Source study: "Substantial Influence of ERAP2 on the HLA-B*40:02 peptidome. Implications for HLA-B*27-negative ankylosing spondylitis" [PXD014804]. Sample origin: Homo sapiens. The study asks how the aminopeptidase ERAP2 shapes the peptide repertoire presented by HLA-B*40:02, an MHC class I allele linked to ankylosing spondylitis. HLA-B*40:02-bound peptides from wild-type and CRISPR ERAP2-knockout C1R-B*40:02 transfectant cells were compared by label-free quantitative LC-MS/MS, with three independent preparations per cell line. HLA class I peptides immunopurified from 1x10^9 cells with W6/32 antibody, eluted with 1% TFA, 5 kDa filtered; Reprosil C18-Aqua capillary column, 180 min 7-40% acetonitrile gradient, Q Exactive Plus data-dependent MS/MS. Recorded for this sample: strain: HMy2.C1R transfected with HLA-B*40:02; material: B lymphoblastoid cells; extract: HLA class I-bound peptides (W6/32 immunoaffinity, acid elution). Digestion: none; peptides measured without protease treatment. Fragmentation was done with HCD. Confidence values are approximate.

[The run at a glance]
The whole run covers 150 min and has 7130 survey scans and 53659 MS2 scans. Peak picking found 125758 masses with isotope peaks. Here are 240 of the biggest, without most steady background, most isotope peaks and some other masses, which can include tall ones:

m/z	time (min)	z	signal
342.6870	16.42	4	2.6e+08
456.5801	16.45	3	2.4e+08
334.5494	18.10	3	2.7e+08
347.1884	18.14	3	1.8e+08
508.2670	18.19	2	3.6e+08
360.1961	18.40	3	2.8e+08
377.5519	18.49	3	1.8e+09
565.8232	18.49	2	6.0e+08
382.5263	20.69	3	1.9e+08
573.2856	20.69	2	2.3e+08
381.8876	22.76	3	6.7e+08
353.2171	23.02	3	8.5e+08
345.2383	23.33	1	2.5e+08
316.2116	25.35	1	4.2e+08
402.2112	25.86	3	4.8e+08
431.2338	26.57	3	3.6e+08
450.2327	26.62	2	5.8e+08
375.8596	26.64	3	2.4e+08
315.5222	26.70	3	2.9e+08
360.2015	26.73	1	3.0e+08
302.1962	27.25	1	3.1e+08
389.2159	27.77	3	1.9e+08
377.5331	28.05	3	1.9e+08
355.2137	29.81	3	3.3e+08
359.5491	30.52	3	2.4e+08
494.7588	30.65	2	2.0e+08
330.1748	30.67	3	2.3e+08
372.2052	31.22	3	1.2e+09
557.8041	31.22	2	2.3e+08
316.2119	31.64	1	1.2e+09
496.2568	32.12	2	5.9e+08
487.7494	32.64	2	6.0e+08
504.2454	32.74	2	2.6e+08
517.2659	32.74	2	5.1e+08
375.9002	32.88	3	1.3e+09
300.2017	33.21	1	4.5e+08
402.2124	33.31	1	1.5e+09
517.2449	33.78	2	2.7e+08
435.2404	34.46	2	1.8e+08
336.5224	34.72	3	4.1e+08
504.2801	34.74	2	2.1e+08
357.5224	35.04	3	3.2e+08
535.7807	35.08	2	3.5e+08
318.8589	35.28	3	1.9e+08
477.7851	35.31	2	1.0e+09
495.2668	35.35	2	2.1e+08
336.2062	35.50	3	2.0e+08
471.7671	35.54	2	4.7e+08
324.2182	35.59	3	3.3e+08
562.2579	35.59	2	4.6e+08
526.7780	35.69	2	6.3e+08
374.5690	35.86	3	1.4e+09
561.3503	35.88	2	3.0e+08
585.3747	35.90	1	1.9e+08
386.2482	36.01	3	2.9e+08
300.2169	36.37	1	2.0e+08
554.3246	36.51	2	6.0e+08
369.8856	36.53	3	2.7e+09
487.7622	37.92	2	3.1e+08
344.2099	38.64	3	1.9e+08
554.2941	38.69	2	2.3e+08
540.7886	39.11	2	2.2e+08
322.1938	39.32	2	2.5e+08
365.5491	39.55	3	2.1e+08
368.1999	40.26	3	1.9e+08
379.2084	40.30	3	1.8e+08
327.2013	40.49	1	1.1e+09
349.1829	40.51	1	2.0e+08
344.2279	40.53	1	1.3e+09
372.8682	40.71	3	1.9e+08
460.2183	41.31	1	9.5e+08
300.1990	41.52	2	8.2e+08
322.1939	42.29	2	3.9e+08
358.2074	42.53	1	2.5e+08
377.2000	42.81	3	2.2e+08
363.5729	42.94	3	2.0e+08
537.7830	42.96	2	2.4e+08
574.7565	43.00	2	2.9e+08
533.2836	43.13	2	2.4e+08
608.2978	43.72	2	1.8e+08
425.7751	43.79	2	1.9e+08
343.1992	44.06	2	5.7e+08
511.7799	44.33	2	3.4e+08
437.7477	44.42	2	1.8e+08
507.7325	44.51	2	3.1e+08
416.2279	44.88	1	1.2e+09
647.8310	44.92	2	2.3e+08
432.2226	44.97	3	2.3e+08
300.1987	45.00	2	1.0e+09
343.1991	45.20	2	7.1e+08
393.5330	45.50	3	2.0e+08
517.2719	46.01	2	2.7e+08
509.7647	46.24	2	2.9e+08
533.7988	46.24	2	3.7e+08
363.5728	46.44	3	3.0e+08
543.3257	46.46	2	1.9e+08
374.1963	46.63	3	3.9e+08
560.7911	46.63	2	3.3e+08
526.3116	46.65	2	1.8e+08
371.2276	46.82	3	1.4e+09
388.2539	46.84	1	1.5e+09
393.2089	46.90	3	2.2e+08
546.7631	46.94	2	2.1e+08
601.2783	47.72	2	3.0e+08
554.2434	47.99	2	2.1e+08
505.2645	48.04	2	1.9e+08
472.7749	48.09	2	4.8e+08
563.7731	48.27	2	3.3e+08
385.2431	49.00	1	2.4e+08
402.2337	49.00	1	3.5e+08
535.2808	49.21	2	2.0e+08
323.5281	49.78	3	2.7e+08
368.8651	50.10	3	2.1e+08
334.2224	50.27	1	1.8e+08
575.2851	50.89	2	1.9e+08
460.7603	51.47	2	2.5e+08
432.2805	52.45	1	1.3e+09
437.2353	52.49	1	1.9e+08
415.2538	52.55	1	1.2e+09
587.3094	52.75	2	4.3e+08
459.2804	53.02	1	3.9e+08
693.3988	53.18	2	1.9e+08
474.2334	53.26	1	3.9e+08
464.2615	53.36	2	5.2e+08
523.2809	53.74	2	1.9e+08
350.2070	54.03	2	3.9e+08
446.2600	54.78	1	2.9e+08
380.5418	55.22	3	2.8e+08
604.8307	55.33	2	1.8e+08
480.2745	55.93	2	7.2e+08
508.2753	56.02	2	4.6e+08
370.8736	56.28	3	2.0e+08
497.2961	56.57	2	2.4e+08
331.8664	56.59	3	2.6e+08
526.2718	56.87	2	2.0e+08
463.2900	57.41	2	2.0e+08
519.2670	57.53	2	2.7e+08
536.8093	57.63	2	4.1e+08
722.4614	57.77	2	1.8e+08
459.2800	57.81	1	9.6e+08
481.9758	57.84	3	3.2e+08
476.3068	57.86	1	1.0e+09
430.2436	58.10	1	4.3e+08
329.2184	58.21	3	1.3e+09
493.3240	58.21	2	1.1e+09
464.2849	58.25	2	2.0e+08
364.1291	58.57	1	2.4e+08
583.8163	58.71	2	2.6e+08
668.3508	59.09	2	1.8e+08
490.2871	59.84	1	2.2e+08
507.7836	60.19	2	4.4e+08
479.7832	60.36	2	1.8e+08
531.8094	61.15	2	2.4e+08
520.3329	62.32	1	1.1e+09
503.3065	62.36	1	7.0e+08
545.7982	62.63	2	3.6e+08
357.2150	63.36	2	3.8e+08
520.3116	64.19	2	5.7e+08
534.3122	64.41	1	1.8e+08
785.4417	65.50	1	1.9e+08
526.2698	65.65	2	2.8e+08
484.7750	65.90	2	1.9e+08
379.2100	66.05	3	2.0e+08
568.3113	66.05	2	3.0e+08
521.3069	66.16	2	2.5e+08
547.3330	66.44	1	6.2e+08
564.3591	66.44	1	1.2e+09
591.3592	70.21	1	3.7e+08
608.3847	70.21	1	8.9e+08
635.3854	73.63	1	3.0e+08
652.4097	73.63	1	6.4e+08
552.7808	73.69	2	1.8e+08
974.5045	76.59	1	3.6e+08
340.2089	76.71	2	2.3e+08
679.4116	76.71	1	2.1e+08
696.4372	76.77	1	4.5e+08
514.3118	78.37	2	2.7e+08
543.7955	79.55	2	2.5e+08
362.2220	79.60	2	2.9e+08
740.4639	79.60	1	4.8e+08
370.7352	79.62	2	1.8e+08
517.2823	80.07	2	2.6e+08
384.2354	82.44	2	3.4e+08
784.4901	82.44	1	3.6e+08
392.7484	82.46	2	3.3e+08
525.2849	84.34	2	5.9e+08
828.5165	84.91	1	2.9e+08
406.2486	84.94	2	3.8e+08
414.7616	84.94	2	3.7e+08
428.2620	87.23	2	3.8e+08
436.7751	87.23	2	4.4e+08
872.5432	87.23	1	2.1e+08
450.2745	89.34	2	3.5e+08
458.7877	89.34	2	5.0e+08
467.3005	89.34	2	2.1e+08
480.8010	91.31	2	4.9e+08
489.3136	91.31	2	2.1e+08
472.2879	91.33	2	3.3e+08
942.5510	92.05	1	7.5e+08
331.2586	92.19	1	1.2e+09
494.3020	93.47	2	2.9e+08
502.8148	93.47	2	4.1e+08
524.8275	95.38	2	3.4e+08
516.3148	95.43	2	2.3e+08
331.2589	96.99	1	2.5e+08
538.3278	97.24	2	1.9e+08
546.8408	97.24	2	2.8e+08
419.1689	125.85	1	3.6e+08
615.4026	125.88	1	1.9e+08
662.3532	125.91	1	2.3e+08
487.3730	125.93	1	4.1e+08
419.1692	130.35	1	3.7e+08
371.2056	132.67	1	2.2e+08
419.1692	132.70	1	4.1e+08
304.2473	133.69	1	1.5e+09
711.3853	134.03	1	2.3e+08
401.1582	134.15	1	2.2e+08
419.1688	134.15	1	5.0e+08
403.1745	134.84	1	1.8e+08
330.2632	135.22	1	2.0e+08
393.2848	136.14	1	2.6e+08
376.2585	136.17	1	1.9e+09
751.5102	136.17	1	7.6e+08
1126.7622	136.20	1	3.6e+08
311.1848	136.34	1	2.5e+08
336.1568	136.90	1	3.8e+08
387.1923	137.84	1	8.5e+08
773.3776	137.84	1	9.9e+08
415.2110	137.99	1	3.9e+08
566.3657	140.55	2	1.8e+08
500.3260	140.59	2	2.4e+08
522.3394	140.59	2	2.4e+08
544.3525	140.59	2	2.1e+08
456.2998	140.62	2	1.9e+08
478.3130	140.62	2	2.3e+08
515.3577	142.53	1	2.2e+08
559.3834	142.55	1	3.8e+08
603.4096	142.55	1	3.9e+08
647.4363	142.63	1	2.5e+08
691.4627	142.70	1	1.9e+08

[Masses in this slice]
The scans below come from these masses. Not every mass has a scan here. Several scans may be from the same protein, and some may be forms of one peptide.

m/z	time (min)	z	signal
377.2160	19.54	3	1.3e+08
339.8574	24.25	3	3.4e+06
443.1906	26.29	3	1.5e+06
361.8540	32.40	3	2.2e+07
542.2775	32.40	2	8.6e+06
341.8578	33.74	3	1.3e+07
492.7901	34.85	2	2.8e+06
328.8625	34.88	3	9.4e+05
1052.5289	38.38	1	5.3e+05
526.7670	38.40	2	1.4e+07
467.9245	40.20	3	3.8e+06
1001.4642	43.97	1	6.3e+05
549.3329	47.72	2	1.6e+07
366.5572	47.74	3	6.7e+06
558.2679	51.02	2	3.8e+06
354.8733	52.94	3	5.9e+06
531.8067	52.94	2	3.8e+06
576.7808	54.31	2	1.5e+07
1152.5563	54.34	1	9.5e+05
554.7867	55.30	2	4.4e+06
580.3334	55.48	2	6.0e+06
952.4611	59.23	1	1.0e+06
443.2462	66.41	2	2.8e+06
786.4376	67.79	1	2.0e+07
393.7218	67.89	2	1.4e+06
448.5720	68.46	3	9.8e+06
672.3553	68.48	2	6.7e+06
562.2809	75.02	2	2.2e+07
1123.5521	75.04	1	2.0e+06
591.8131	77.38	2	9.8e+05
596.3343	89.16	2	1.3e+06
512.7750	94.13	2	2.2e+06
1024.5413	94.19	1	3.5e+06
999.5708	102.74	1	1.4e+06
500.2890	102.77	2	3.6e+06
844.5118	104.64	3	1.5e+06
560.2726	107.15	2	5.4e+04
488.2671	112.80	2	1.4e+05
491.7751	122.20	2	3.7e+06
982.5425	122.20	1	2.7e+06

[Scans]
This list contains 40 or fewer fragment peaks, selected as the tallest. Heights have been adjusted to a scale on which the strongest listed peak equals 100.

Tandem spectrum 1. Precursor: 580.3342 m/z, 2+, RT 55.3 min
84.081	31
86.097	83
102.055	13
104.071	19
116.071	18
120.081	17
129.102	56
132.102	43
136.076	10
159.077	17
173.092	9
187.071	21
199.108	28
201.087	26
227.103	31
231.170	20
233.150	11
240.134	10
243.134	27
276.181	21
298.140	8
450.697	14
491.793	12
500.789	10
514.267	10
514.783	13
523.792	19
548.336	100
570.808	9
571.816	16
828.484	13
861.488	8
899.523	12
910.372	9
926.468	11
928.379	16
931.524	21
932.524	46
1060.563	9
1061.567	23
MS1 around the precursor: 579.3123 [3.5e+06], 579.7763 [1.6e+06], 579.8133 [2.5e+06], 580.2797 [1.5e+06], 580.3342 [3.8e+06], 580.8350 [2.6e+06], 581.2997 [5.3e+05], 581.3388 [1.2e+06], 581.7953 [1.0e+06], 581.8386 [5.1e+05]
Assignments: 86.097 (imm(L/I)) | 132.102 (y1+) | 84.081 (imm(K-NH3)) | 243.134 (y2-H2O+) | 571.816 (precursor-NH3++) | 102.055 (imm(E)) | 828.484 (b7+) | 514.783 (b9++) | 899.523 (b8+) | 240.134 (b2-H2O+)
Shortlist:
1) KESEKIIAEL: 90%
Protein: Kinesin-like protein KIF1B (KIF1B, O60333)

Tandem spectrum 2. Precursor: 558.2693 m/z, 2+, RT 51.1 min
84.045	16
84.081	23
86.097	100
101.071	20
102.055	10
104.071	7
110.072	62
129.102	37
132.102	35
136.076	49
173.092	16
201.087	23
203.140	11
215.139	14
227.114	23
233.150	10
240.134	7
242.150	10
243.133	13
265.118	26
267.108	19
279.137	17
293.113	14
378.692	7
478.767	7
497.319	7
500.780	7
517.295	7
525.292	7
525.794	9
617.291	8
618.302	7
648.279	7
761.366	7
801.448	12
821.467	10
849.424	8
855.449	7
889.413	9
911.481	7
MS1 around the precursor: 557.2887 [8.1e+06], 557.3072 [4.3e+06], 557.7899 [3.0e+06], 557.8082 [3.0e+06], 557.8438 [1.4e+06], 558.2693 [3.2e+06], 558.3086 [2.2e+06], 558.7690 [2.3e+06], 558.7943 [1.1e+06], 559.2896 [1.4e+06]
Assignments: 86.097 (imm(L/I)) | 110.072 (imm(H)) | 136.076 (imm(Y)) | 265.118 (internal EY-CO) | 227.114 (y2+) | 101.071 (imm(Q)) | 267.108 (b2+) | 84.045 (imm(E-H2O)) | 293.113 (internal EY) | 242.150 (internal LQ) | 102.055 (imm(E)) | 889.413 (b7+) | 849.424 (y7+) | 761.366 (b6+) | 648.279 (b5+)
Shortlist:
1) HEYFALQHA: 99%
Protein: Engulfment and cell motility protein 1 (ELMO1, Q92556)

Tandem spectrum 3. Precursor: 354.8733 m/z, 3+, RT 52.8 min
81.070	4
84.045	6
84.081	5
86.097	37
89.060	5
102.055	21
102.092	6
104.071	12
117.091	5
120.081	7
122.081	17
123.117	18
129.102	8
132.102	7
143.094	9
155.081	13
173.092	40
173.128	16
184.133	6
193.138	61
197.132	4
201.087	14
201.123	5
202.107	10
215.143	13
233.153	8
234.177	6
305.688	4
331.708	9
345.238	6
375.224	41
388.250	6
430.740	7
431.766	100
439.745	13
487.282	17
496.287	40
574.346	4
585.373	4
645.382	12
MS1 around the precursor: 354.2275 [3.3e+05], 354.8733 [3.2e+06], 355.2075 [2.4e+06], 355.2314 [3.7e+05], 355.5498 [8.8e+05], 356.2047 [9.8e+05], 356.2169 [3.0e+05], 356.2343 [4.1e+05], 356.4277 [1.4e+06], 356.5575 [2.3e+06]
Assignments: 431.766 (y7++) | 496.287 (y8++) | 173.092 (a2+) | 86.097 (imm(L/I)) | 102.055 (imm(E)) | 487.282 (y8-H2O++) | 173.128 (internal SI-CO) | 201.087 (b2+) | 645.382 (y5-NH3+) | 331.708 (y5++) | 120.081 (imm(F)) | 132.102 (y1+) | 84.045 (imm(E-H2O)) | 388.250 (y6++) | 201.123 (internal SI) | 574.346 (y4-NH3+)
Shortlist:
1) AESIAFRRL: 99%
Protein: Unconventional myosin-IXb (MYO9B, Q13459)

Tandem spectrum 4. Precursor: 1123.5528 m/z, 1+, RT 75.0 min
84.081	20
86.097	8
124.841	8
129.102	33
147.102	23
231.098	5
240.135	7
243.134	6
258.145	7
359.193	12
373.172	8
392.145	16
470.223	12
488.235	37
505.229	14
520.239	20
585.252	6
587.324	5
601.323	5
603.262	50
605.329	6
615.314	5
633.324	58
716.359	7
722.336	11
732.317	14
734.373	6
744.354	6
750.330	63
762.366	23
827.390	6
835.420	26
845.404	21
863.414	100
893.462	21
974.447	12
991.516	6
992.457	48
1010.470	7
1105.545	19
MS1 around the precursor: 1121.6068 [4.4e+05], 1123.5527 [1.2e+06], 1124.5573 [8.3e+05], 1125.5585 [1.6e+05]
Assignments: 863.414 (b7+) | 750.330 (b6+) | 603.262 (b5+) | 992.457 (b8+) | 488.235 (b4+) | 835.420 (a7+) | 893.462 (y7+) | 845.404 (b7-H2O+) | 84.081 (imm(K-NH3)) | 520.239 (internal KEDF) | 1105.545 (precursor-H2O+) | 392.145 (internal EDF) | 505.229 (internal EDFI) | 732.317 (b6-H2O+) | 470.223 (b4-H2O+) | 974.447 (b8-H2O+) | 359.193 (b3+) | 722.336 (a6+) | 86.097 (imm(L/I)) | 373.172 (internal KED) | 240.135 (internal EK-H2O) | 258.145 (internal EK) | 243.134 (y2-H2O+) | 585.252 (b5-H2O+) | 231.098 (b2+)
Shortlist:
1) TEKEDFIEL: 99%
Protein: Glucocorticoid receptor (NR3C1, P04150)

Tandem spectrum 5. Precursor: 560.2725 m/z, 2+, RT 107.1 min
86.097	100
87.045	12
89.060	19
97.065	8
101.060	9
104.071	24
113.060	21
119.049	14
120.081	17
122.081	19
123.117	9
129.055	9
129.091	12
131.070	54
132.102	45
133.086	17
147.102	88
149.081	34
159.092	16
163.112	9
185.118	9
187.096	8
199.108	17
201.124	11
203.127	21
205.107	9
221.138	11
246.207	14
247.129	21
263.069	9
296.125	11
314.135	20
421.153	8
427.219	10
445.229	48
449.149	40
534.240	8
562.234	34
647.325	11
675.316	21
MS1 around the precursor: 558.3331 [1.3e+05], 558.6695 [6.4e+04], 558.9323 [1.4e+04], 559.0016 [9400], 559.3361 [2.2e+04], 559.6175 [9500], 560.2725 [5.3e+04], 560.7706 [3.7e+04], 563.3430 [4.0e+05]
Assignments: 86.097 (imm(L/I)) | 445.229 (y4+) | 132.102 (y1+) | 449.149 (b3+) | 562.234 (b4+) | 247.129 (y2+) | 675.316 (b5+) | 314.135 (internal PTD) | 199.108 (internal PT) | 159.092 (imm(W)) | 296.125 (internal PTD-H2O) | 647.325 (a5+) | 427.219 (y4-H2O+) | 263.069 (b2+) | 534.240 (a4+) | 421.153 (a3+)
Shortlist:
1) M(+15.99)DWLLPTDI: 98%
Protein: ATP-dependent RNA helicase DDX1 (DDX1, Q92499)

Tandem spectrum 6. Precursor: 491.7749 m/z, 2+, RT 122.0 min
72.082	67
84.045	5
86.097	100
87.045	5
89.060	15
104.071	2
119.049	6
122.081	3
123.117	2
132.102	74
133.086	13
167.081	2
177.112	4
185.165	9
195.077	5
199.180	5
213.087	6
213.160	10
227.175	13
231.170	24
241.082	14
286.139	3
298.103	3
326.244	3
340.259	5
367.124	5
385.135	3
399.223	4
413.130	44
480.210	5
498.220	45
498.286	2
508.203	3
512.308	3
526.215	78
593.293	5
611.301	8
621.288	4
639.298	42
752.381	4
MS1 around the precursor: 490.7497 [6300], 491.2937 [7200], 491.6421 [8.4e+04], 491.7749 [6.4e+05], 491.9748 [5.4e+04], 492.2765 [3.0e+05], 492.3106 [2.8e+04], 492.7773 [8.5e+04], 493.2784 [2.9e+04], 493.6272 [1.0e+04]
Assignments: 86.097 (imm(L/I)) | 526.215 (b5+) | 132.102 (y1+) | 72.082 (imm(V)) | 498.220 (a5+) | 413.130 (b4+) | 639.298 (b6+) | 231.170 (y2+) | 241.082 (b2+) | 227.175 (internal II) | 213.160 (y2-H2O+) | 611.301 (a6+) | 213.087 (a2+) | 84.045 (a1+) | 340.259 (internal IIL) | 199.180 (internal II-CO) | 752.381 (b7+) | 399.223 (internal GDII) | 621.288 (b6-H2O+) | 298.103 (b3+) | 326.244 (y3-H2O+) | 508.203 (b5-H2O+) | 286.139 (internal GDI) | 385.135 (a4+)
Shortlist:
1) (-17.03)-QEGDIILVL: 99%
Protein: Neutrophil cytosol factor 2 (NCF2, P19878)

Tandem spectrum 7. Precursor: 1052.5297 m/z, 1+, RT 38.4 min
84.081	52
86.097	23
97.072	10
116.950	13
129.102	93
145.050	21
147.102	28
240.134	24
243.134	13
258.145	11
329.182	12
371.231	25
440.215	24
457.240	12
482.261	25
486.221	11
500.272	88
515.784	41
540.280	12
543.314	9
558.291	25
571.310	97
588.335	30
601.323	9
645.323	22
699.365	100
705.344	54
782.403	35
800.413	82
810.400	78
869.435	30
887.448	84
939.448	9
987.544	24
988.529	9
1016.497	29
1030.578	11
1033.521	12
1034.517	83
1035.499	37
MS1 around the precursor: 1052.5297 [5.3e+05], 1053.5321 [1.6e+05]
Assignments: 699.365 (b6+) | 571.310 (b5+) | 500.272 (b4+) | 887.448 (b8+) | 1034.517 (precursor-H2O+) | 800.413 (b7+) | 810.400 (y7+) | 84.081 (imm(K-NH3)) | 1035.499 (precursor-NH3+) | 782.403 (b7-H2O+) | 869.435 (b8-H2O+) | 482.261 (b4-H2O+) | 371.231 (b3+) | 240.134 (internal EK-H2O) | 86.097 (imm(L/I)) | 243.134 (b2+) | 457.240 (internal KEAQ) | 329.182 (internal KEA) | 258.145 (internal EK) | 543.314 (a5+) | 939.448 (y8+)
Shortlist:
1) LEKEAQTSF: 99%
Protein: ATP-dependent RNA helicase DDX1 (DDX1, Q92499)

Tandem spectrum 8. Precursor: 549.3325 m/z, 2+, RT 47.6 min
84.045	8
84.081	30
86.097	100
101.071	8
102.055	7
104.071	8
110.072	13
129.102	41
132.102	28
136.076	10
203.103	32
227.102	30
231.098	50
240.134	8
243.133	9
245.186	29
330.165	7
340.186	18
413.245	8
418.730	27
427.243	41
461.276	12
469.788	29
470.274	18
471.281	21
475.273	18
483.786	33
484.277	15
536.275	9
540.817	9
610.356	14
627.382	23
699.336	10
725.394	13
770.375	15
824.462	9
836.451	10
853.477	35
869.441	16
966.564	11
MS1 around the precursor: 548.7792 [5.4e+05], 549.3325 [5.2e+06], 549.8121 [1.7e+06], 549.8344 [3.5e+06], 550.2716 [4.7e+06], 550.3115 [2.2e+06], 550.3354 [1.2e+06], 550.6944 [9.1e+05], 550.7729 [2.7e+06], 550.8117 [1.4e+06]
Assignments: 86.097 (imm(L/I)) | 427.243 (b7++) | 853.477 (b7+) | 483.786 (b8++) | 84.081 (imm(K-NH3)) | 227.102 (internal PE) | 245.186 (y2+) | 132.102 (y1+) | 418.730 (b7-NH3++) | 627.382 (b5+) | 471.281 (y4+) | 475.273 (b8-NH3++) | 340.186 (internal PEI) | 610.356 (b5-NH3+) | 966.564 (b8+) | 836.451 (b7-NH3+) | 540.817 (precursor-NH3++) | 243.133 (internal EI) | 101.071 (imm(Q)) | 84.045 (imm(E-H2O)) | 240.134 (b2-H2O+) | 102.055 (imm(E))
Shortlist:
1) KEKIQPEIL: 90%
Protein: Engulfment and cell motility protein 1 (ELMO1, Q92556)
Probably mixed in: TEVAYKM(+15.99)EL [z=2] - 231.098 (b2+) | 330.165 (b3+) | 536.275 (y4+) | 699.336 (y5+) | 770.375 (y6+) | 869.441 (y7+)

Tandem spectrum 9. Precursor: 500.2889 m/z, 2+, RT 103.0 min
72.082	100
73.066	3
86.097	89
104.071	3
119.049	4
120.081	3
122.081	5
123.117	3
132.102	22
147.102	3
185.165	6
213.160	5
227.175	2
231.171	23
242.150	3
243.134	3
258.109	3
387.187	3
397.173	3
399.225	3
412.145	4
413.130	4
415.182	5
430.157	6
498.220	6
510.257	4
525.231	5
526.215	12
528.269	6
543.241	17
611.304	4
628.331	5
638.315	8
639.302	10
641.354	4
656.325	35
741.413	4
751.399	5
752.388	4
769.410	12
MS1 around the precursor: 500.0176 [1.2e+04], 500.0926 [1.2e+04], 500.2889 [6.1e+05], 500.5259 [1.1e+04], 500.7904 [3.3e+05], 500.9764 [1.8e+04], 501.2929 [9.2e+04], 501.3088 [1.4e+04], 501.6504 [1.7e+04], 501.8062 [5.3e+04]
Against scan 6, the neutral mass is about 17.03 Da heavier. Recurring here: scan 6's y1+ and y2+. Moved by the same mass: that scan's b2+ to 258.109, b4+ to 430.157, b5+ to 543.241, b6+ to 656.325, b7+ to 769.410.
Assignments: 72.082 (imm(V)) | 86.097 (imm(L/I)) | 656.325 (b6+) | 231.171 (y2+) | 132.102 (y1+) | 543.241 (b5+) | 769.410 (b7+) | 526.215 (b5-NH3+) | 639.302 (b6-NH3+) | 638.315 (b6-H2O+) | 430.157 (b4+) | 213.160 (y2-H2O+) | 628.331 (a6+) | 525.231 (b5-H2O+) | 751.399 (b7-H2O+) | 415.182 (internal EGDI) | 752.388 (b7-NH3+) | 413.130 (b4-NH3+) | 412.145 (b4-H2O+) | 741.413 (a7+) | 399.225 (internal GDII) | 258.109 (b2+) | 227.175 (internal II)
Shortlist:
1) QEGDIILVL: 99%
Protein: Neutrophil cytosol factor 2 (NCF2, P19878)

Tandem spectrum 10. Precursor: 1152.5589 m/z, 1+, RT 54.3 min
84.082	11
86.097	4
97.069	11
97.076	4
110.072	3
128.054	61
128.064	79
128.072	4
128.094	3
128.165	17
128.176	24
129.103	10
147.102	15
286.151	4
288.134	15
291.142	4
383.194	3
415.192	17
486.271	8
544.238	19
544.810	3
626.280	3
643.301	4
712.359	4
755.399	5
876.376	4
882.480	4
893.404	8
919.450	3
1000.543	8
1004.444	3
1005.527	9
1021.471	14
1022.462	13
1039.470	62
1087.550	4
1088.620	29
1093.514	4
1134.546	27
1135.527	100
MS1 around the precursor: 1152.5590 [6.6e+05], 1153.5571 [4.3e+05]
Assignments: 1135.527 (precursor-NH3+) | 1134.546 (precursor-H2O+) | 544.238 (b4+) | 415.192 (b3+) | 1021.471 (b8+) | 893.404 (b7+) | 86.097 (imm(L/I)) | 286.151 (b2+) | 643.301 (b5+) | 876.376 (b7-NH3+) | 1004.444 (b8-NH3+) | 626.280 (b5-NH3+)
Shortlist:
1) REEEVSYQL: 99%
Protein: Exocyst complex component 1 (EXOC1, Q9NV70)

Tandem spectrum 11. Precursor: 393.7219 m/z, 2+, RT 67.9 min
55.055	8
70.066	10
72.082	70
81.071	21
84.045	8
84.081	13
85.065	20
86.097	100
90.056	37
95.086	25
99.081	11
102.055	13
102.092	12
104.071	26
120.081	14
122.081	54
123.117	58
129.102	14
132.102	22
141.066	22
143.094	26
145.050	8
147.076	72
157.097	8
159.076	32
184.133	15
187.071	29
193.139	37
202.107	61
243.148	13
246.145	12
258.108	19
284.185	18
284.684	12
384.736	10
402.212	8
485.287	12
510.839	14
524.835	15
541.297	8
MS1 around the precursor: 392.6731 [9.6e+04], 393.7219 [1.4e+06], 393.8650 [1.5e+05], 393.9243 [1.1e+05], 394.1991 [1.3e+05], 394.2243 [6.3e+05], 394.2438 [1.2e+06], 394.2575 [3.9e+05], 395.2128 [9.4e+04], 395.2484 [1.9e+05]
Assignments: 86.097 (imm(L/I)) | 147.076 (y2+) | 72.082 (imm(V)) | 90.056 (y1+) | 159.076 (a2+) | 187.071 (b2+) | 258.108 (b3+) | 102.055 (imm(E)) | 246.145 (y3+) | 541.297 (b6+) | 84.045 (imm(E-H2O))
Shortlist:
1) GEALGLVGA: 98%
Protein: Melanoma-associated antigen 3 (MAGEA3, P43357) (or a close relative)

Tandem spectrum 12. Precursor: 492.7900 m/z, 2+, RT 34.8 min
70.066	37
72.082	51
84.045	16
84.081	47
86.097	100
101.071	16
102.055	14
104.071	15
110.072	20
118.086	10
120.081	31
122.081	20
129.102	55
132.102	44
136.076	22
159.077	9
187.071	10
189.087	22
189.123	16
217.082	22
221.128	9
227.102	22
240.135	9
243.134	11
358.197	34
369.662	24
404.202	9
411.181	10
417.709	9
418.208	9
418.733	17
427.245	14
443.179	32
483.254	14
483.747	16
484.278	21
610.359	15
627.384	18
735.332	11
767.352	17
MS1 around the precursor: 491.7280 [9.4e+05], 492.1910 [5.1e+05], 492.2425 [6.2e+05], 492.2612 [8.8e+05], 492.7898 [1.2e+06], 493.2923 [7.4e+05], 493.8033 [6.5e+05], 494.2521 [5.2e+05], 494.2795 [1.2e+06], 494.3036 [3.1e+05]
Compared with scan 8, this peptide measures about 113.08 Da lighter. Shared peaks include scan 8's b5+, b7++ and y1+. Moved by the same mass: that scan's y4+ to 358.197 (y3+ here).
Assignments: 86.097 (imm(L/I)) | 84.081 (imm(K-NH3)) | 132.102 (y1+) | 70.066 (imm(P)) | 358.197 (y3+) | 484.278 (precursor-NH3++) | 627.384 (b5+) | 418.733 (b7-NH3++) | 84.045 (imm(E-H2O)) | 101.071 (imm(Q)) | 610.359 (b5-NH3+) | 102.055 (imm(E)) | 427.245 (b7++) | 243.134 (y2-H2O+) | 240.135 (b2-H2O+)
Shortlist:
1) KEKIQPEI: 85%
Protein: Engulfment and cell motility protein 1 (ELMO1, Q92556)

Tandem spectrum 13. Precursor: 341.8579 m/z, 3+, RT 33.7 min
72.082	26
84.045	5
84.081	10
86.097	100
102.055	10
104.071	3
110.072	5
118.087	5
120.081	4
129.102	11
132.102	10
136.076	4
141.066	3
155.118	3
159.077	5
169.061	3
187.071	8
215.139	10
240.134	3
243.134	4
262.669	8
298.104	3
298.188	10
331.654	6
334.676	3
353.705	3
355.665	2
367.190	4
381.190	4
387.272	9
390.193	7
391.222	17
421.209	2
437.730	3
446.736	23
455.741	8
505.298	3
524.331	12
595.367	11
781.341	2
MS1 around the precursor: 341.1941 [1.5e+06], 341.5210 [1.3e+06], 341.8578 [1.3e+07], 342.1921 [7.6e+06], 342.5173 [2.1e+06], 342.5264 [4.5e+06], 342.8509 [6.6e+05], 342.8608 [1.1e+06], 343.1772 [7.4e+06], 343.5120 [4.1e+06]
Assignments: 86.097 (imm(L/I)) | 72.082 (imm(V)) | 446.736 (b8++) | 391.222 (y7++) | 524.331 (y4+) | 595.367 (y5+) | 215.139 (a2+) | 298.188 (y5++) | 102.055 (imm(E)) | 132.102 (y1+) | 387.272 (y3+) | 262.669 (y4++) | 455.741 (y8++) | 187.071 (internal EG) | 159.077 (internal EG-CO) | 110.072 (imm(H)) | 84.045 (imm(E-H2O)) | 243.134 (b2+) | 169.061 (internal EG-H2O) | 353.705 (y6-H2O++) | 437.730 (b8-H2O++)
Shortlist:
1) LEGEAHRVL: 99%
Protein: Neutrophil cytosol factor 2 (NCF2, P19878)

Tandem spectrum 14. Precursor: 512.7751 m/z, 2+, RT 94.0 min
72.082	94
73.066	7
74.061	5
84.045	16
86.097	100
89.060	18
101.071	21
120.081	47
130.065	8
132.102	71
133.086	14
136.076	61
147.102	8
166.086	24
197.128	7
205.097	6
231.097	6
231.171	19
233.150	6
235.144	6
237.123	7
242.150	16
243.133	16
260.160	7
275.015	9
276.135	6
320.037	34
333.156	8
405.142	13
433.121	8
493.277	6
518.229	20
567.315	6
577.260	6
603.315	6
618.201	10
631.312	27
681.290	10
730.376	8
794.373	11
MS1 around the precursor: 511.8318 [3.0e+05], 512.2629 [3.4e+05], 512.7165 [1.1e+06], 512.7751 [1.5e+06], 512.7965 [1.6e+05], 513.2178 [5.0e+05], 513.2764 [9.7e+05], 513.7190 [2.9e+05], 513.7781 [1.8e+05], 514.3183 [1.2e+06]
Assignments: 86.097 (imm(L/I)) | 72.082 (imm(V)) | 132.102 (y1+) | 136.076 (imm(Y)) | 631.312 (b6+) | 518.229 (b5+) | 231.171 (y2+) | 84.045 (imm(E-H2O)) | 242.150 (internal GAI) | 405.142 (b4+) | 794.373 (b7+) | 730.376 (b7-CH4SO+) | 567.315 (b6-CH4SO+) | 603.315 (a6+)
Shortlist:
1) M(+15.99)EGAIIYVI: 99%
Protein: Abl interactor 1 (ABI1, Q8IZP0)

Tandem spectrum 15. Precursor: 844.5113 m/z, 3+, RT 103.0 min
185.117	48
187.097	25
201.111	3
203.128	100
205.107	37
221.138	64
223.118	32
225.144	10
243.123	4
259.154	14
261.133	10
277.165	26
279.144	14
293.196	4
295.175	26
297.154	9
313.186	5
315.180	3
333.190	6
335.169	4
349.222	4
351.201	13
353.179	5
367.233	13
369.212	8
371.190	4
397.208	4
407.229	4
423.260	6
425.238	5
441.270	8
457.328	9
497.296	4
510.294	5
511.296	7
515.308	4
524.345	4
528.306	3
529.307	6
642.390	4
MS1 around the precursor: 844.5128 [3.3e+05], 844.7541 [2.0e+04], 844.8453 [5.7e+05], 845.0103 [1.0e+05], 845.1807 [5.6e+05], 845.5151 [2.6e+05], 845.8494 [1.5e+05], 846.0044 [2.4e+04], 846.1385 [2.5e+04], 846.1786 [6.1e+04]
Assignments: no assignments
Shortlist: unassigned

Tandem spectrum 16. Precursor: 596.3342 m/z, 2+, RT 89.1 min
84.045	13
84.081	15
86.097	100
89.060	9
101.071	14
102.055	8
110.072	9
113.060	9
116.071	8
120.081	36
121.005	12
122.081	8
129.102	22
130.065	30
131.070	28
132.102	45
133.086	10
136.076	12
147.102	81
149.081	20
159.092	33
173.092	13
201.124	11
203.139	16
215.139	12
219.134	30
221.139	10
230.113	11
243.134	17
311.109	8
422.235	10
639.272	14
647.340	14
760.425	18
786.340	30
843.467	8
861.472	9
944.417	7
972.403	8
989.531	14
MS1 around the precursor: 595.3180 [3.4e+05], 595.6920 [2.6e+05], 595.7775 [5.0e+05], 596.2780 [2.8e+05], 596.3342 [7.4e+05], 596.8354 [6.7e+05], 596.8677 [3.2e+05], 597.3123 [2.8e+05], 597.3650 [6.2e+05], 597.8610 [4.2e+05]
Assignments: 86.097 (imm(L/I)) | 132.102 (y1+) | 120.081 (imm(F)) | 760.425 (b6+) | 203.139 (y2+) | 84.081 (imm(K-NH3)) | 647.340 (b5+) | 989.531 (b8+) | 101.071 (imm(Q)) | 84.045 (imm(E-H2O)) | 422.235 (b7-H2O++) | 861.472 (b7+) | 843.467 (b7-H2O+) | 102.055 (imm(E))
Shortlist:
1) KELEFLTQAL: 99%
Protein: Tubulin epsilon and delta complex protein 2 (TEDC2, Q7L2K0)

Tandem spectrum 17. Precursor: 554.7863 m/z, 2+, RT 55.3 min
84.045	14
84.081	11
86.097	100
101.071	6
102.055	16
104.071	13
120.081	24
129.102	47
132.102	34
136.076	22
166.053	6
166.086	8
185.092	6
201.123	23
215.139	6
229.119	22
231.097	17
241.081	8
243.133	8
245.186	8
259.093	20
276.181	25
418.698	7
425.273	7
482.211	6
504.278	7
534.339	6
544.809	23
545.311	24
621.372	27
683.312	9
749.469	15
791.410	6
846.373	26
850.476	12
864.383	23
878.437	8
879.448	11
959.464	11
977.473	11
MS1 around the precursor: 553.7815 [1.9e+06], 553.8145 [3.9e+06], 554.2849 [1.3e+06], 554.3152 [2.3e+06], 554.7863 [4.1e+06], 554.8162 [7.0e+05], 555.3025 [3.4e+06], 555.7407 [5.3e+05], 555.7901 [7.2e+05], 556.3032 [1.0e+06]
Assignments: 86.097 (imm(L/I)) | 132.102 (y1+) | 846.373 (b7-H2O+) | 864.383 (b7+) | 136.076 (imm(Y)) | 259.093 (b2+) | 231.097 (a2+) | 102.055 (a1+) | 84.045 (imm(E-H2O)) | 850.476 (y7+) | 959.464 (b8-H2O+) | 977.473 (b8+) | 683.312 (b6-H2O+) | 241.081 (b2-H2O+) | 245.186 (y2+) | 101.071 (imm(Q))
Shortlist:
1) EEAQRSYIL: 90%
Protein: Tyrosine-protein phosphatase non-receptor type 2 (PTPN2, P17706) (or a close relative)

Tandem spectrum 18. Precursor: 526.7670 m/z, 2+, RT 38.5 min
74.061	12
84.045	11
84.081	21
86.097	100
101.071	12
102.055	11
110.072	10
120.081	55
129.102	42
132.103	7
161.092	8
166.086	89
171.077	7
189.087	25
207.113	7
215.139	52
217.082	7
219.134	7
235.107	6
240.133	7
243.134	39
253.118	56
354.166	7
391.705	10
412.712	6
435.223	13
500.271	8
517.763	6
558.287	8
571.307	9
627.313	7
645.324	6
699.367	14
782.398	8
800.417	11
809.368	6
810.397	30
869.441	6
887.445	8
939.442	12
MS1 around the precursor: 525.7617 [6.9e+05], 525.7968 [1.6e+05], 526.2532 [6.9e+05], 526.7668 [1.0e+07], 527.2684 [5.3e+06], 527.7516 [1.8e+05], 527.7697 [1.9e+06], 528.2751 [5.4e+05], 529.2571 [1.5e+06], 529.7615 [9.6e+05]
The same neutral mass as scan 7, in a different charge state and at about the same time. The peaks in common include that scan's b2+, b4+, b5+, b6+, b7+, b8+, y7+ and y8+.
Assignments: 86.097 (imm(L/I)) | 166.086 (y1+) | 253.118 (y2+) | 120.081 (imm(F)) | 215.139 (a2+) | 243.134 (b2+) | 810.397 (y7+) | 189.087 (internal TS) | 84.081 (imm(K-NH3)) | 699.367 (b6+) | 435.223 (b8-H2O++) | 101.071 (imm(Q)) | 74.061 (imm(T)) | 939.442 (y8+) | 800.417 (b7+) | 102.055 (imm(E)) | 84.045 (imm(E-H2O)) | 391.705 (b7-H2O++) | 571.307 (b5+) | 161.092 (internal TS-CO) | 782.398 (b7-H2O+) | 887.445 (b8+) | 500.271 (b4+) | 354.166 (y3+) | 171.077 (internal TS-H2O) | 869.441 (b8-H2O+) | 517.763 (precursor-H2O++) | 235.107 (y2-H2O+)
Shortlist:
1) LEKEAQTSF: 99%
Protein: ATP-dependent RNA helicase DDX1 (DDX1, Q92499)

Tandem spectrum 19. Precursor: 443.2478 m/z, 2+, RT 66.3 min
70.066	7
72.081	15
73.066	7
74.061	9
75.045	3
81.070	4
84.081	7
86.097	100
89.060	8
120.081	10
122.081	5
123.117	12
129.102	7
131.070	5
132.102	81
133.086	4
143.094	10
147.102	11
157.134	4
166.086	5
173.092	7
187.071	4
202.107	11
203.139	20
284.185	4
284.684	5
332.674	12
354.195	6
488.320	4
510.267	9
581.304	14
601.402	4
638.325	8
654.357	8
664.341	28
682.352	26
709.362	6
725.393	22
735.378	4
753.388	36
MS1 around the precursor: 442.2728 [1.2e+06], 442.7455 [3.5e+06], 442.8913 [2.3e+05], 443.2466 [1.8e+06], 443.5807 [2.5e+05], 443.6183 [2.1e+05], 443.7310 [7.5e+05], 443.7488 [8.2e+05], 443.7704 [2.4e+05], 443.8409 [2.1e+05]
Assignments: no assignments
Shortlist: unknown

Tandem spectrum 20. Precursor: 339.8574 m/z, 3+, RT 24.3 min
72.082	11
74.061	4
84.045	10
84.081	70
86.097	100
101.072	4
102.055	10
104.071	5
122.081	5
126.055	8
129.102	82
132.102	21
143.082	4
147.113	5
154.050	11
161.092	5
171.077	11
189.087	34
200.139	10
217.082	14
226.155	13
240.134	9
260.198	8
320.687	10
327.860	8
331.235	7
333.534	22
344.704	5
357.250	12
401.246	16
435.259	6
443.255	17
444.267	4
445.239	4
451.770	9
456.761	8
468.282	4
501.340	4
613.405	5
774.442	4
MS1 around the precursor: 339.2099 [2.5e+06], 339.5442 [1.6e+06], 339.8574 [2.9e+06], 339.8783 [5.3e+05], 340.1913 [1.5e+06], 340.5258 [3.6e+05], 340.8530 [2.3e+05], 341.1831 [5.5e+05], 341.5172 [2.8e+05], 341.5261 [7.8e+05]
Assignments: 86.097 (imm(L/I)) | 84.081 (imm(K-NH3)) | 189.087 (a2+) | 132.102 (y1+) | 401.246 (y7++) | 217.082 (b2+) | 357.250 (y3+) | 84.045 (imm(E-H2O)) | 102.055 (imm(E)) | 456.761 (y8-H2O++) | 260.198 (y2+) | 613.405 (y5+) | 101.072 (imm(Q)) | 468.282 (y4-NH3+) | 445.239 (internal STKQ) | 74.061 (imm(T))
Shortlist:
1) SESTKQPKL: 99%
Protein: DNA polymerase beta (POLB, P06746)

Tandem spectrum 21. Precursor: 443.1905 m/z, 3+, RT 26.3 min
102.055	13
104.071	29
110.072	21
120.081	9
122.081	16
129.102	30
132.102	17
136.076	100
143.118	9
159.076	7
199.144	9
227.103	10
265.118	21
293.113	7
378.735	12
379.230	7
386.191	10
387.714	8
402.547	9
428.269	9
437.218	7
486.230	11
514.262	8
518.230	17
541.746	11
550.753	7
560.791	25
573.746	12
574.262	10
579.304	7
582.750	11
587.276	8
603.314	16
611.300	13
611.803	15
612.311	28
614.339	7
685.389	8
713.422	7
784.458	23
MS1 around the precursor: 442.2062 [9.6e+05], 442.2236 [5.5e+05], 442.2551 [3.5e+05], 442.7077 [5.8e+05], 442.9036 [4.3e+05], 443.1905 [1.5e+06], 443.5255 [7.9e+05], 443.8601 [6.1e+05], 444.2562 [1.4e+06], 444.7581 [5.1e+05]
Assignments: 136.076 (imm(Y)) | 110.072 (imm(H)) | 265.118 (a2+) | 518.230 (y9++) | 132.102 (y1+) | 102.055 (imm(E)) | 573.746 (y10-H2O++) | 582.750 (y10++) | 486.230 (y9-CH4SO++) | 550.753 (y10-CH4SO++) | 293.113 (b2+)
Shortlist:
1) YEM(+15.99)DSSSRSHL: 90%
Protein: SH2B adapter protein 3 (SH2B3, Q9UQQ2)

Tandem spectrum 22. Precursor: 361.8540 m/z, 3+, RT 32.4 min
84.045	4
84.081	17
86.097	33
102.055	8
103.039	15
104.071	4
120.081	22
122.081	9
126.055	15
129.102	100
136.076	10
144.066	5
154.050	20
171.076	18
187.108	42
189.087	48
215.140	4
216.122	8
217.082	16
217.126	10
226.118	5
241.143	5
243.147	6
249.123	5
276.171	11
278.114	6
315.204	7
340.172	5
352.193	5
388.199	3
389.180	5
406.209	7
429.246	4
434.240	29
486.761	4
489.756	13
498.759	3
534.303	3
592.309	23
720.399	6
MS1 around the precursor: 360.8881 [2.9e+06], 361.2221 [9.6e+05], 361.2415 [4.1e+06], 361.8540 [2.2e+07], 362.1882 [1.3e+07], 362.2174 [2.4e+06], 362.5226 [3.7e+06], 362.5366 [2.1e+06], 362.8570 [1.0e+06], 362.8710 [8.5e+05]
Assignments: 189.087 (a2+) | 187.108 (y2+) | 434.240 (y7++) | 592.309 (y5+) | 120.081 (imm(F)) | 84.081 (imm(K-NH3)) | 217.082 (b2+) | 489.756 (y8-H2O++) | 276.171 (internal FK) | 136.076 (imm(Y)) | 102.055 (imm(E)) | 406.209 (internal KYN) | 315.204 (y3+) | 243.147 (internal NK) | 278.114 (internal YN) | 720.399 (y6+) | 352.193 (y6-NH3++) | 429.246 (y4+) | 84.045 (imm(E-H2O)) | 498.759 (y8++) | 534.303 (internal KYNK)
Shortlist:
1) SEFKYNKPA: 99%
Protein: Ubiquitin-conjugating enzyme E2 T (UBE2T, Q9NPD8)

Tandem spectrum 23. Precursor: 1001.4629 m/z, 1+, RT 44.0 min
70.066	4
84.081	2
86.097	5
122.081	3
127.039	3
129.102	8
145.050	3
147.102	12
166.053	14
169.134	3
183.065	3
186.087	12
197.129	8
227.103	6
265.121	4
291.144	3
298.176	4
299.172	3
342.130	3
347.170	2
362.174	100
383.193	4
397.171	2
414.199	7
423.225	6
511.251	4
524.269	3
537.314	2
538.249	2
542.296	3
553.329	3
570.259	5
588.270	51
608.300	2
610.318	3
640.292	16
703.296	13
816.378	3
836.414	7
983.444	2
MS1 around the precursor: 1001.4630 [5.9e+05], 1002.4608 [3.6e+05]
Assignments: 362.174 (y3+) | 588.270 (y5+) | 640.292 (b6+) | 166.053 (y1+) | 703.296 (y6+) | 186.087 (b2+) | 197.129 (internal PV) | 836.414 (b8+) | 414.199 (b4+) | 423.225 (internal PEPV) | 227.103 (internal PE) | 570.259 (y5-H2O+) | 86.097 (imm(L/I)) | 70.066 (imm(P)) | 298.176 (y3-CH4SO+) | 265.121 (y2+) | 511.251 (b5+) | 299.172 (b3+) | 169.134 (internal PV-CO) | 342.130 (internal DPE) | 524.269 (y5-CH4SO+) | 816.378 (y7+) | 983.444 (precursor-H2O+) | 397.171 (b4-NH3+)
Shortlist:
1) GQIDPEPVM(+15.99): 99%
Protein: Double-strand-break repair protein rad21 homolog (RAD21, O60216)

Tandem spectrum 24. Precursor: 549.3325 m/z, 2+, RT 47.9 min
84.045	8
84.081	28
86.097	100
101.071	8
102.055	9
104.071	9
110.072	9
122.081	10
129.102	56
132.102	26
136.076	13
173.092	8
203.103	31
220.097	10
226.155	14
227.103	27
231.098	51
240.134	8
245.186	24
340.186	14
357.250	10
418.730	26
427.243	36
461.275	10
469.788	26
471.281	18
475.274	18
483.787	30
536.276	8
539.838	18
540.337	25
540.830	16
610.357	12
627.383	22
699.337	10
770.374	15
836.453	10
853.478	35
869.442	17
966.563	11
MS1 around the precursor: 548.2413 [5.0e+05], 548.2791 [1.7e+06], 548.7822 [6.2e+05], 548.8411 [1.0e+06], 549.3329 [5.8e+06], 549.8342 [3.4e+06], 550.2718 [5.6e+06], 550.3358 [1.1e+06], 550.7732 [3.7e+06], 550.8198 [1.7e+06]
The same precursor as scan 8 and at about the same time. Shared peaks include scan 8's b5+, b7+, b7++, b8+, b8++, y1+, y2+ and y4+.
Assignments: 86.097 (imm(L/I)) | 427.243 (b7++) | 853.478 (b7+) | 483.787 (b8++) | 84.081 (imm(K-NH3)) | 227.103 (internal PE) | 132.102 (y1+) | 418.730 (b7-NH3++) | 245.186 (y2+) | 627.383 (b5+) | 475.274 (b8-NH3++) | 471.281 (y4+) | 340.186 (internal PEI) | 610.357 (b5-NH3+) | 966.563 (b8+) | 836.453 (b7-NH3+) | 102.055 (imm(E)) | 84.045 (imm(E-H2O)) | 101.071 (imm(Q)) | 240.134 (b2-H2O+)
Shortlist:
1) KEKIQPEIL: 90%
Protein: Engulfment and cell motility protein 1 (ELMO1, Q92556)
Probably mixed in: TEVAYKM(+15.99)EL [z=2] - 231.098 (b2+) | 536.276 (y4+) | 699.337 (y5+) | 770.374 (y6+) | 869.442 (y7+)

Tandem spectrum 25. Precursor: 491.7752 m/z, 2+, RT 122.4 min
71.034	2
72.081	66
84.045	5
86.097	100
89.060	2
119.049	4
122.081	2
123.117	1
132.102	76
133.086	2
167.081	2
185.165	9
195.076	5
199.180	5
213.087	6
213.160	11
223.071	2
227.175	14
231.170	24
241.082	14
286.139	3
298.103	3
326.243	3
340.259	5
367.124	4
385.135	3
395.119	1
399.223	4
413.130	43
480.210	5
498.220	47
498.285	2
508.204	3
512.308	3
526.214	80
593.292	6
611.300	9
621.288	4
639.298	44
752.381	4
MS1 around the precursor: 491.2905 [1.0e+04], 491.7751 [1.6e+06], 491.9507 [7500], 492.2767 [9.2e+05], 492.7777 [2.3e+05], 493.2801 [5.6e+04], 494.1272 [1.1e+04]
Same precursor as scan 6 and at about the same time. Shared peaks include scan 6's b2+, b3+, b4+, b5+, b6+, b7+, y1+ and y2+.
Assignments: 86.097 (imm(L/I)) | 526.214 (b5+) | 132.102 (y1+) | 72.081 (imm(V)) | 498.220 (a5+) | 639.298 (b6+) | 413.130 (b4+) | 231.170 (y2+) | 241.082 (b2+) | 227.175 (internal II) | 213.160 (y2-H2O+) | 611.300 (a6+) | 213.087 (a2+) | 84.045 (a1+) | 340.259 (internal IIL) | 199.180 (internal II-CO) | 621.288 (b6-H2O+) | 399.223 (internal GDII) | 752.381 (b7+) | 298.103 (b3+) | 385.135 (a4+) | 326.243 (y3-H2O+) | 508.204 (b5-H2O+) | 286.139 (internal GDI) | 223.071 (b2-H2O+) | 395.119 (b4-H2O+)
Shortlist:
1) (-17.03)-QEGDIILVL: 99%
Protein: Neutrophil cytosol factor 2 (NCF2, P19878)

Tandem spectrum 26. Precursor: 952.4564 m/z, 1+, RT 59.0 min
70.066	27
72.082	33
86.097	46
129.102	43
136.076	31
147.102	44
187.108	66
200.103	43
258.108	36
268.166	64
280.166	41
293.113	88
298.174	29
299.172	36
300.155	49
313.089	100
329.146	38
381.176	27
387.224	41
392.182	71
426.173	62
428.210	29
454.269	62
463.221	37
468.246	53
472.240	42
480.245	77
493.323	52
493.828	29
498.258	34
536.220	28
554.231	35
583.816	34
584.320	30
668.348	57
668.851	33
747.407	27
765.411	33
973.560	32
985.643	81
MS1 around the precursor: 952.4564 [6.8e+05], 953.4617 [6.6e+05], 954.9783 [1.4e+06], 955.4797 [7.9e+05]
Assignments: 293.113 (b2+) | 392.182 (b3+) | 86.097 (imm(L/I)) | 472.240 (y4-H2O+) | 463.221 (b4+) | 72.082 (imm(V)) | 136.076 (imm(Y))
Shortlist:
1) YEVAQETL: 90%
Protein: Intraflagellar transport protein 70A (IFT70A, Q86WT1)

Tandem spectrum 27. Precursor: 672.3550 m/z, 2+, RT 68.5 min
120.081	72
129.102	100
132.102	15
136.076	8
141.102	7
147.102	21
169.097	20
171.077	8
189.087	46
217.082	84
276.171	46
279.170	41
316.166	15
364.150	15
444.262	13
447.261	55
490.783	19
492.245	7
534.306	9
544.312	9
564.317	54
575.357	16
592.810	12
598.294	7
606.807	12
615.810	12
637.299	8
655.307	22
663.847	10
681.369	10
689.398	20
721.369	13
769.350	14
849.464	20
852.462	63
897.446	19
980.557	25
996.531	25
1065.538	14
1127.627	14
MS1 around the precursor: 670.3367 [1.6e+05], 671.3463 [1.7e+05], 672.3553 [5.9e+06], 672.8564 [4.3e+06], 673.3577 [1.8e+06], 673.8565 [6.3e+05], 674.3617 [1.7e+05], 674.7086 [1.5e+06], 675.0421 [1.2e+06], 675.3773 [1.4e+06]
Against scan 22, this peptide measures about 260.16 Da heavier. Recurring here: that scan's b2+. Moved by the same mass: scan 22's y2+ to 447.261 (y4+ here), y3+ to 575.357 (y5+ here), y4+ to 689.398 (y6+ here), y5+ to 852.462 (y7+ here), y6+ to 980.557 (y8+ here).
Assignments: 217.082 (b2+) | 120.081 (imm(F)) | 852.462 (y7+) | 447.261 (y4+) | 564.317 (y9++) | 189.087 (a2+) | 276.171 (internal FK) | 279.170 (y2+) | 980.557 (y8+) | 655.307 (b5+) | 689.398 (y6+) | 169.097 (internal PA) | 897.446 (b7+) | 490.783 (y8++) | 575.357 (y5+) | 132.102 (y1+) | 364.150 (b3+) | 316.166 (internal PAF) | 1065.538 (b9+) | 769.350 (b6+) | 1127.627 (y9+) | 444.262 (internal KPAF) | 606.807 (b10++) | 663.847 (precursor-NH3++) | 534.306 (internal KYNK) | 637.299 (b5-H2O+) | 136.076 (imm(Y)) | 598.294 (b10-NH3++) | 141.102 (internal PA-CO) | 492.245 (b4+)
Shortlist:
1) SEFKYNKPAFL: 99%
Protein: Ubiquitin-conjugating enzyme E2 T (UBE2T, Q9NPD8)

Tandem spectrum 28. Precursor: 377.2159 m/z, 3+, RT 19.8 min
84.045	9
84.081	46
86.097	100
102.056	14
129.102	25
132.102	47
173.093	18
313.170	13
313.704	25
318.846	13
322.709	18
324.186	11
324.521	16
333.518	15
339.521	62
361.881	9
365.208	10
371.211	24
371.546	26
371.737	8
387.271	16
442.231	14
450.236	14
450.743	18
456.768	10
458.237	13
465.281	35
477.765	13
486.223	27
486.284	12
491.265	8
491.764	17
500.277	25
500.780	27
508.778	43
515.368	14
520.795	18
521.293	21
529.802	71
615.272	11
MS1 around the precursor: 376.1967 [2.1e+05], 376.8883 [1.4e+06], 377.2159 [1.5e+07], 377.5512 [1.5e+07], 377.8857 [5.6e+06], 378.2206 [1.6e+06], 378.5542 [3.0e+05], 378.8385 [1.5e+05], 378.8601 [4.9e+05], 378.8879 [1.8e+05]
Assignments: 86.097 (imm(L/I)) | 529.802 (y8++) | 132.102 (y1+) | 84.081 (imm(K-NH3)) | 465.281 (y7++) | 371.546 (precursor-NH3+++) | 313.704 (y5-H2O++) | 371.211 (precursor-H2O+++) | 521.293 (y8-NH3++) | 520.795 (y8-H2O++) | 322.709 (y5++) | 173.093 (a2+) | 387.271 (y3+) | 450.236 (b7++) | 102.056 (imm(E)) | 515.368 (y4+) | 615.272 (b5+) | 456.768 (y7-NH3++) | 84.045 (imm(E-H2O)) | 491.265 (b8-NH3++)
Shortlist:
1) AEREEKRVL: 99%
Protein: Small nuclear ribonucleoprotein-associated proteins B and B' (SNRPB, P14678)

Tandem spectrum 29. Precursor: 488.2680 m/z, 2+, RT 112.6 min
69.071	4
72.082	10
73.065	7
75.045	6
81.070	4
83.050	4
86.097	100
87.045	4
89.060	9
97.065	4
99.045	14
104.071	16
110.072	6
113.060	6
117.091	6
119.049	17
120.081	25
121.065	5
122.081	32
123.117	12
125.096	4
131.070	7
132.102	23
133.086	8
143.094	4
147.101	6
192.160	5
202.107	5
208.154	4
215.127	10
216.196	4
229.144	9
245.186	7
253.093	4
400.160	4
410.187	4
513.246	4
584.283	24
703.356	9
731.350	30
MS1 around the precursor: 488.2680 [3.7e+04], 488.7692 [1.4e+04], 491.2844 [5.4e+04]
Assignments: 86.097 (imm(L/I)) | 731.350 (b6+) | 120.081 (imm(F)) | 584.283 (b5+) | 132.102 (y1+) | 703.356 (a6+) | 245.186 (y2+) | 110.072 (imm(H)) | 253.093 (b2+) | 513.246 (b4+) | 400.160 (b3+)
Shortlist:
1) HDFLAFIL: 95%
Protein: G1/S-specific cyclin-D3 (CCND3, P30281)

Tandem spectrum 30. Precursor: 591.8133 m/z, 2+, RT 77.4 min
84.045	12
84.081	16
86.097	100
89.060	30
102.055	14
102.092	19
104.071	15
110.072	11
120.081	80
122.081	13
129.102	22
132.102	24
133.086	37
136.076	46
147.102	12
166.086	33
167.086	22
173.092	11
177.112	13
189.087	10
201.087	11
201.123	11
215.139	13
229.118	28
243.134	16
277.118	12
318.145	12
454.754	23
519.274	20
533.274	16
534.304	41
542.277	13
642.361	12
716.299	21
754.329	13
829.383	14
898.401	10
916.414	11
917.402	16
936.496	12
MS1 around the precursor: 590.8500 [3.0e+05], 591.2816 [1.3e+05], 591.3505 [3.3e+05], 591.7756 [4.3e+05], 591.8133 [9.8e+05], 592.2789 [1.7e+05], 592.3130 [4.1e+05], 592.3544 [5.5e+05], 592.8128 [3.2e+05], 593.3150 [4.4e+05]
Assignments: 86.097 (imm(L/I)) | 120.081 (imm(F)) | 229.118 (y2-H2O+) | 533.274 (b8++) | 84.081 (imm(K-NH3)) | 102.055 (imm(E)) | 936.496 (b7+) | 642.361 (b5+) | 84.045 (imm(E-H2O))
Shortlist:
1) REIKDFFEV: 90%
Protein: Exocyst complex component 1 (EXOC1, Q9NV70)

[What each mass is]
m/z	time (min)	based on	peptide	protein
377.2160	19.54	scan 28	AEREEKRVL	SNRPB
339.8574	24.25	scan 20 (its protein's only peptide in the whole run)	SESTKQPKL	POLB (rests on one peptide)
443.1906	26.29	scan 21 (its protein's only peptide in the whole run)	YEM(+15.99)DSSSRSHL	SH2B3 (rests on one peptide)
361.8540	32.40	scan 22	SEFKYNKPA	UBE2T
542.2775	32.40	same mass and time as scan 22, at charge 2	SEFKYNKPA	UBE2T
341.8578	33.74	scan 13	LEGEAHRVL	NCF2
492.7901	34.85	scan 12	KEKIQPEI	ELMO1
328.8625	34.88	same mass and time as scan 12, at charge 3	KEKIQPEI	ELMO1
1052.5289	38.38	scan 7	LEKEAQTSF	DDX1
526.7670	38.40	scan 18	LEKEAQTSF	DDX1
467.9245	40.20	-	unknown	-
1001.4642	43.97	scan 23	GQIDPEPVM(+15.99)	RAD21
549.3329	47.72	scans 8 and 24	KEKIQPEIL	ELMO1
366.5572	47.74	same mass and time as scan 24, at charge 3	KEKIQPEIL	ELMO1
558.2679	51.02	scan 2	HEYFALQHA	ELMO1
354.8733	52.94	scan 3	AESIAFRRL	MYO9B
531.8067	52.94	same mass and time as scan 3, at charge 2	AESIAFRRL	MYO9B
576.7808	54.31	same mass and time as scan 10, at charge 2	REEEVSYQL	EXOC1
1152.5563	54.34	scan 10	REEEVSYQL	EXOC1
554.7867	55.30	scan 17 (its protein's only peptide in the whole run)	EEAQRSYIL	PTPN2 (or a close relative) (rests on one peptide)
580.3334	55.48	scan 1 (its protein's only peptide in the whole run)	KESEKIIAEL	KIF1B (rests on one peptide)
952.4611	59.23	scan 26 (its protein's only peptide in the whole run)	YEVAQETL	IFT70A (rests on one peptide)
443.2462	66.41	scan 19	unknown	-
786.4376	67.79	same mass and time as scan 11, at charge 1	GEALGLVGA	MAGEA3 (or a close relative)
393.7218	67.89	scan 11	GEALGLVGA	MAGEA3 (or a close relative)
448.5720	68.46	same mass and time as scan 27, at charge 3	SEFKYNKPAFL	UBE2T
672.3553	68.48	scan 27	SEFKYNKPAFL	UBE2T
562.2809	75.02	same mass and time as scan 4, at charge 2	TEKEDFIEL	NR3C1
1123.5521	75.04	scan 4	TEKEDFIEL	NR3C1
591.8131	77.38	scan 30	REIKDFFEV	EXOC1
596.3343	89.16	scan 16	KELEFLTQAL	TEDC2
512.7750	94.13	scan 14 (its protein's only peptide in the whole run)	M(+15.99)EGAIIYVI	ABI1 (rests on one peptide)
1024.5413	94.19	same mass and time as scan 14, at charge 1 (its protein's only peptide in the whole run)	M(+15.99)EGAIIYVI	ABI1 (rests on one peptide)
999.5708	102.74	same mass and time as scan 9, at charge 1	QEGDIILVL	NCF2
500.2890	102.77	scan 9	QEGDIILVL	NCF2
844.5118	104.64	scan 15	unknown	-
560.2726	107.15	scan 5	M(+15.99)DWLLPTDI	DDX1
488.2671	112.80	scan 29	HDFLAFIL	CCND3
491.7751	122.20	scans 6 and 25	(-17.03)-QEGDIILVL	NCF2
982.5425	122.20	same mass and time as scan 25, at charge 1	(-17.03)-QEGDIILVL	NCF2

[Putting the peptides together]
- Scans 2, 8, 12 and 24: 3 peptides of Engulfment and cell motility protein 1 (ELMO1, Q92556). These scans cover residues 46-54 and 537-545 of its 727 residues.
- Scans 5, 7 and 18: 2 peptides of ATP-dependent RNA helicase DDX1 (DDX1, Q92499). These scans cover residues 20-28 and 718-726 of its 740 residues.
- Scans 6, 9, 13 and 25: 2 peptides of Neutrophil cytosol factor 2 (NCF2, P19878). These scans cover residues 240-248 and 479-487 of its 526 residues.
- Scans 10 and 30: 2 peptides of Exocyst complex component 1 (EXOC1, Q9NV70). These scans cover residues 420-428 and 794-802 of its 894 residues.
- Scans 22 and 27: 2 peptides of Ubiquitin-conjugating enzyme E2 T (UBE2T, Q9NPD8). These scans cover residues 130-140 of its 197 residues.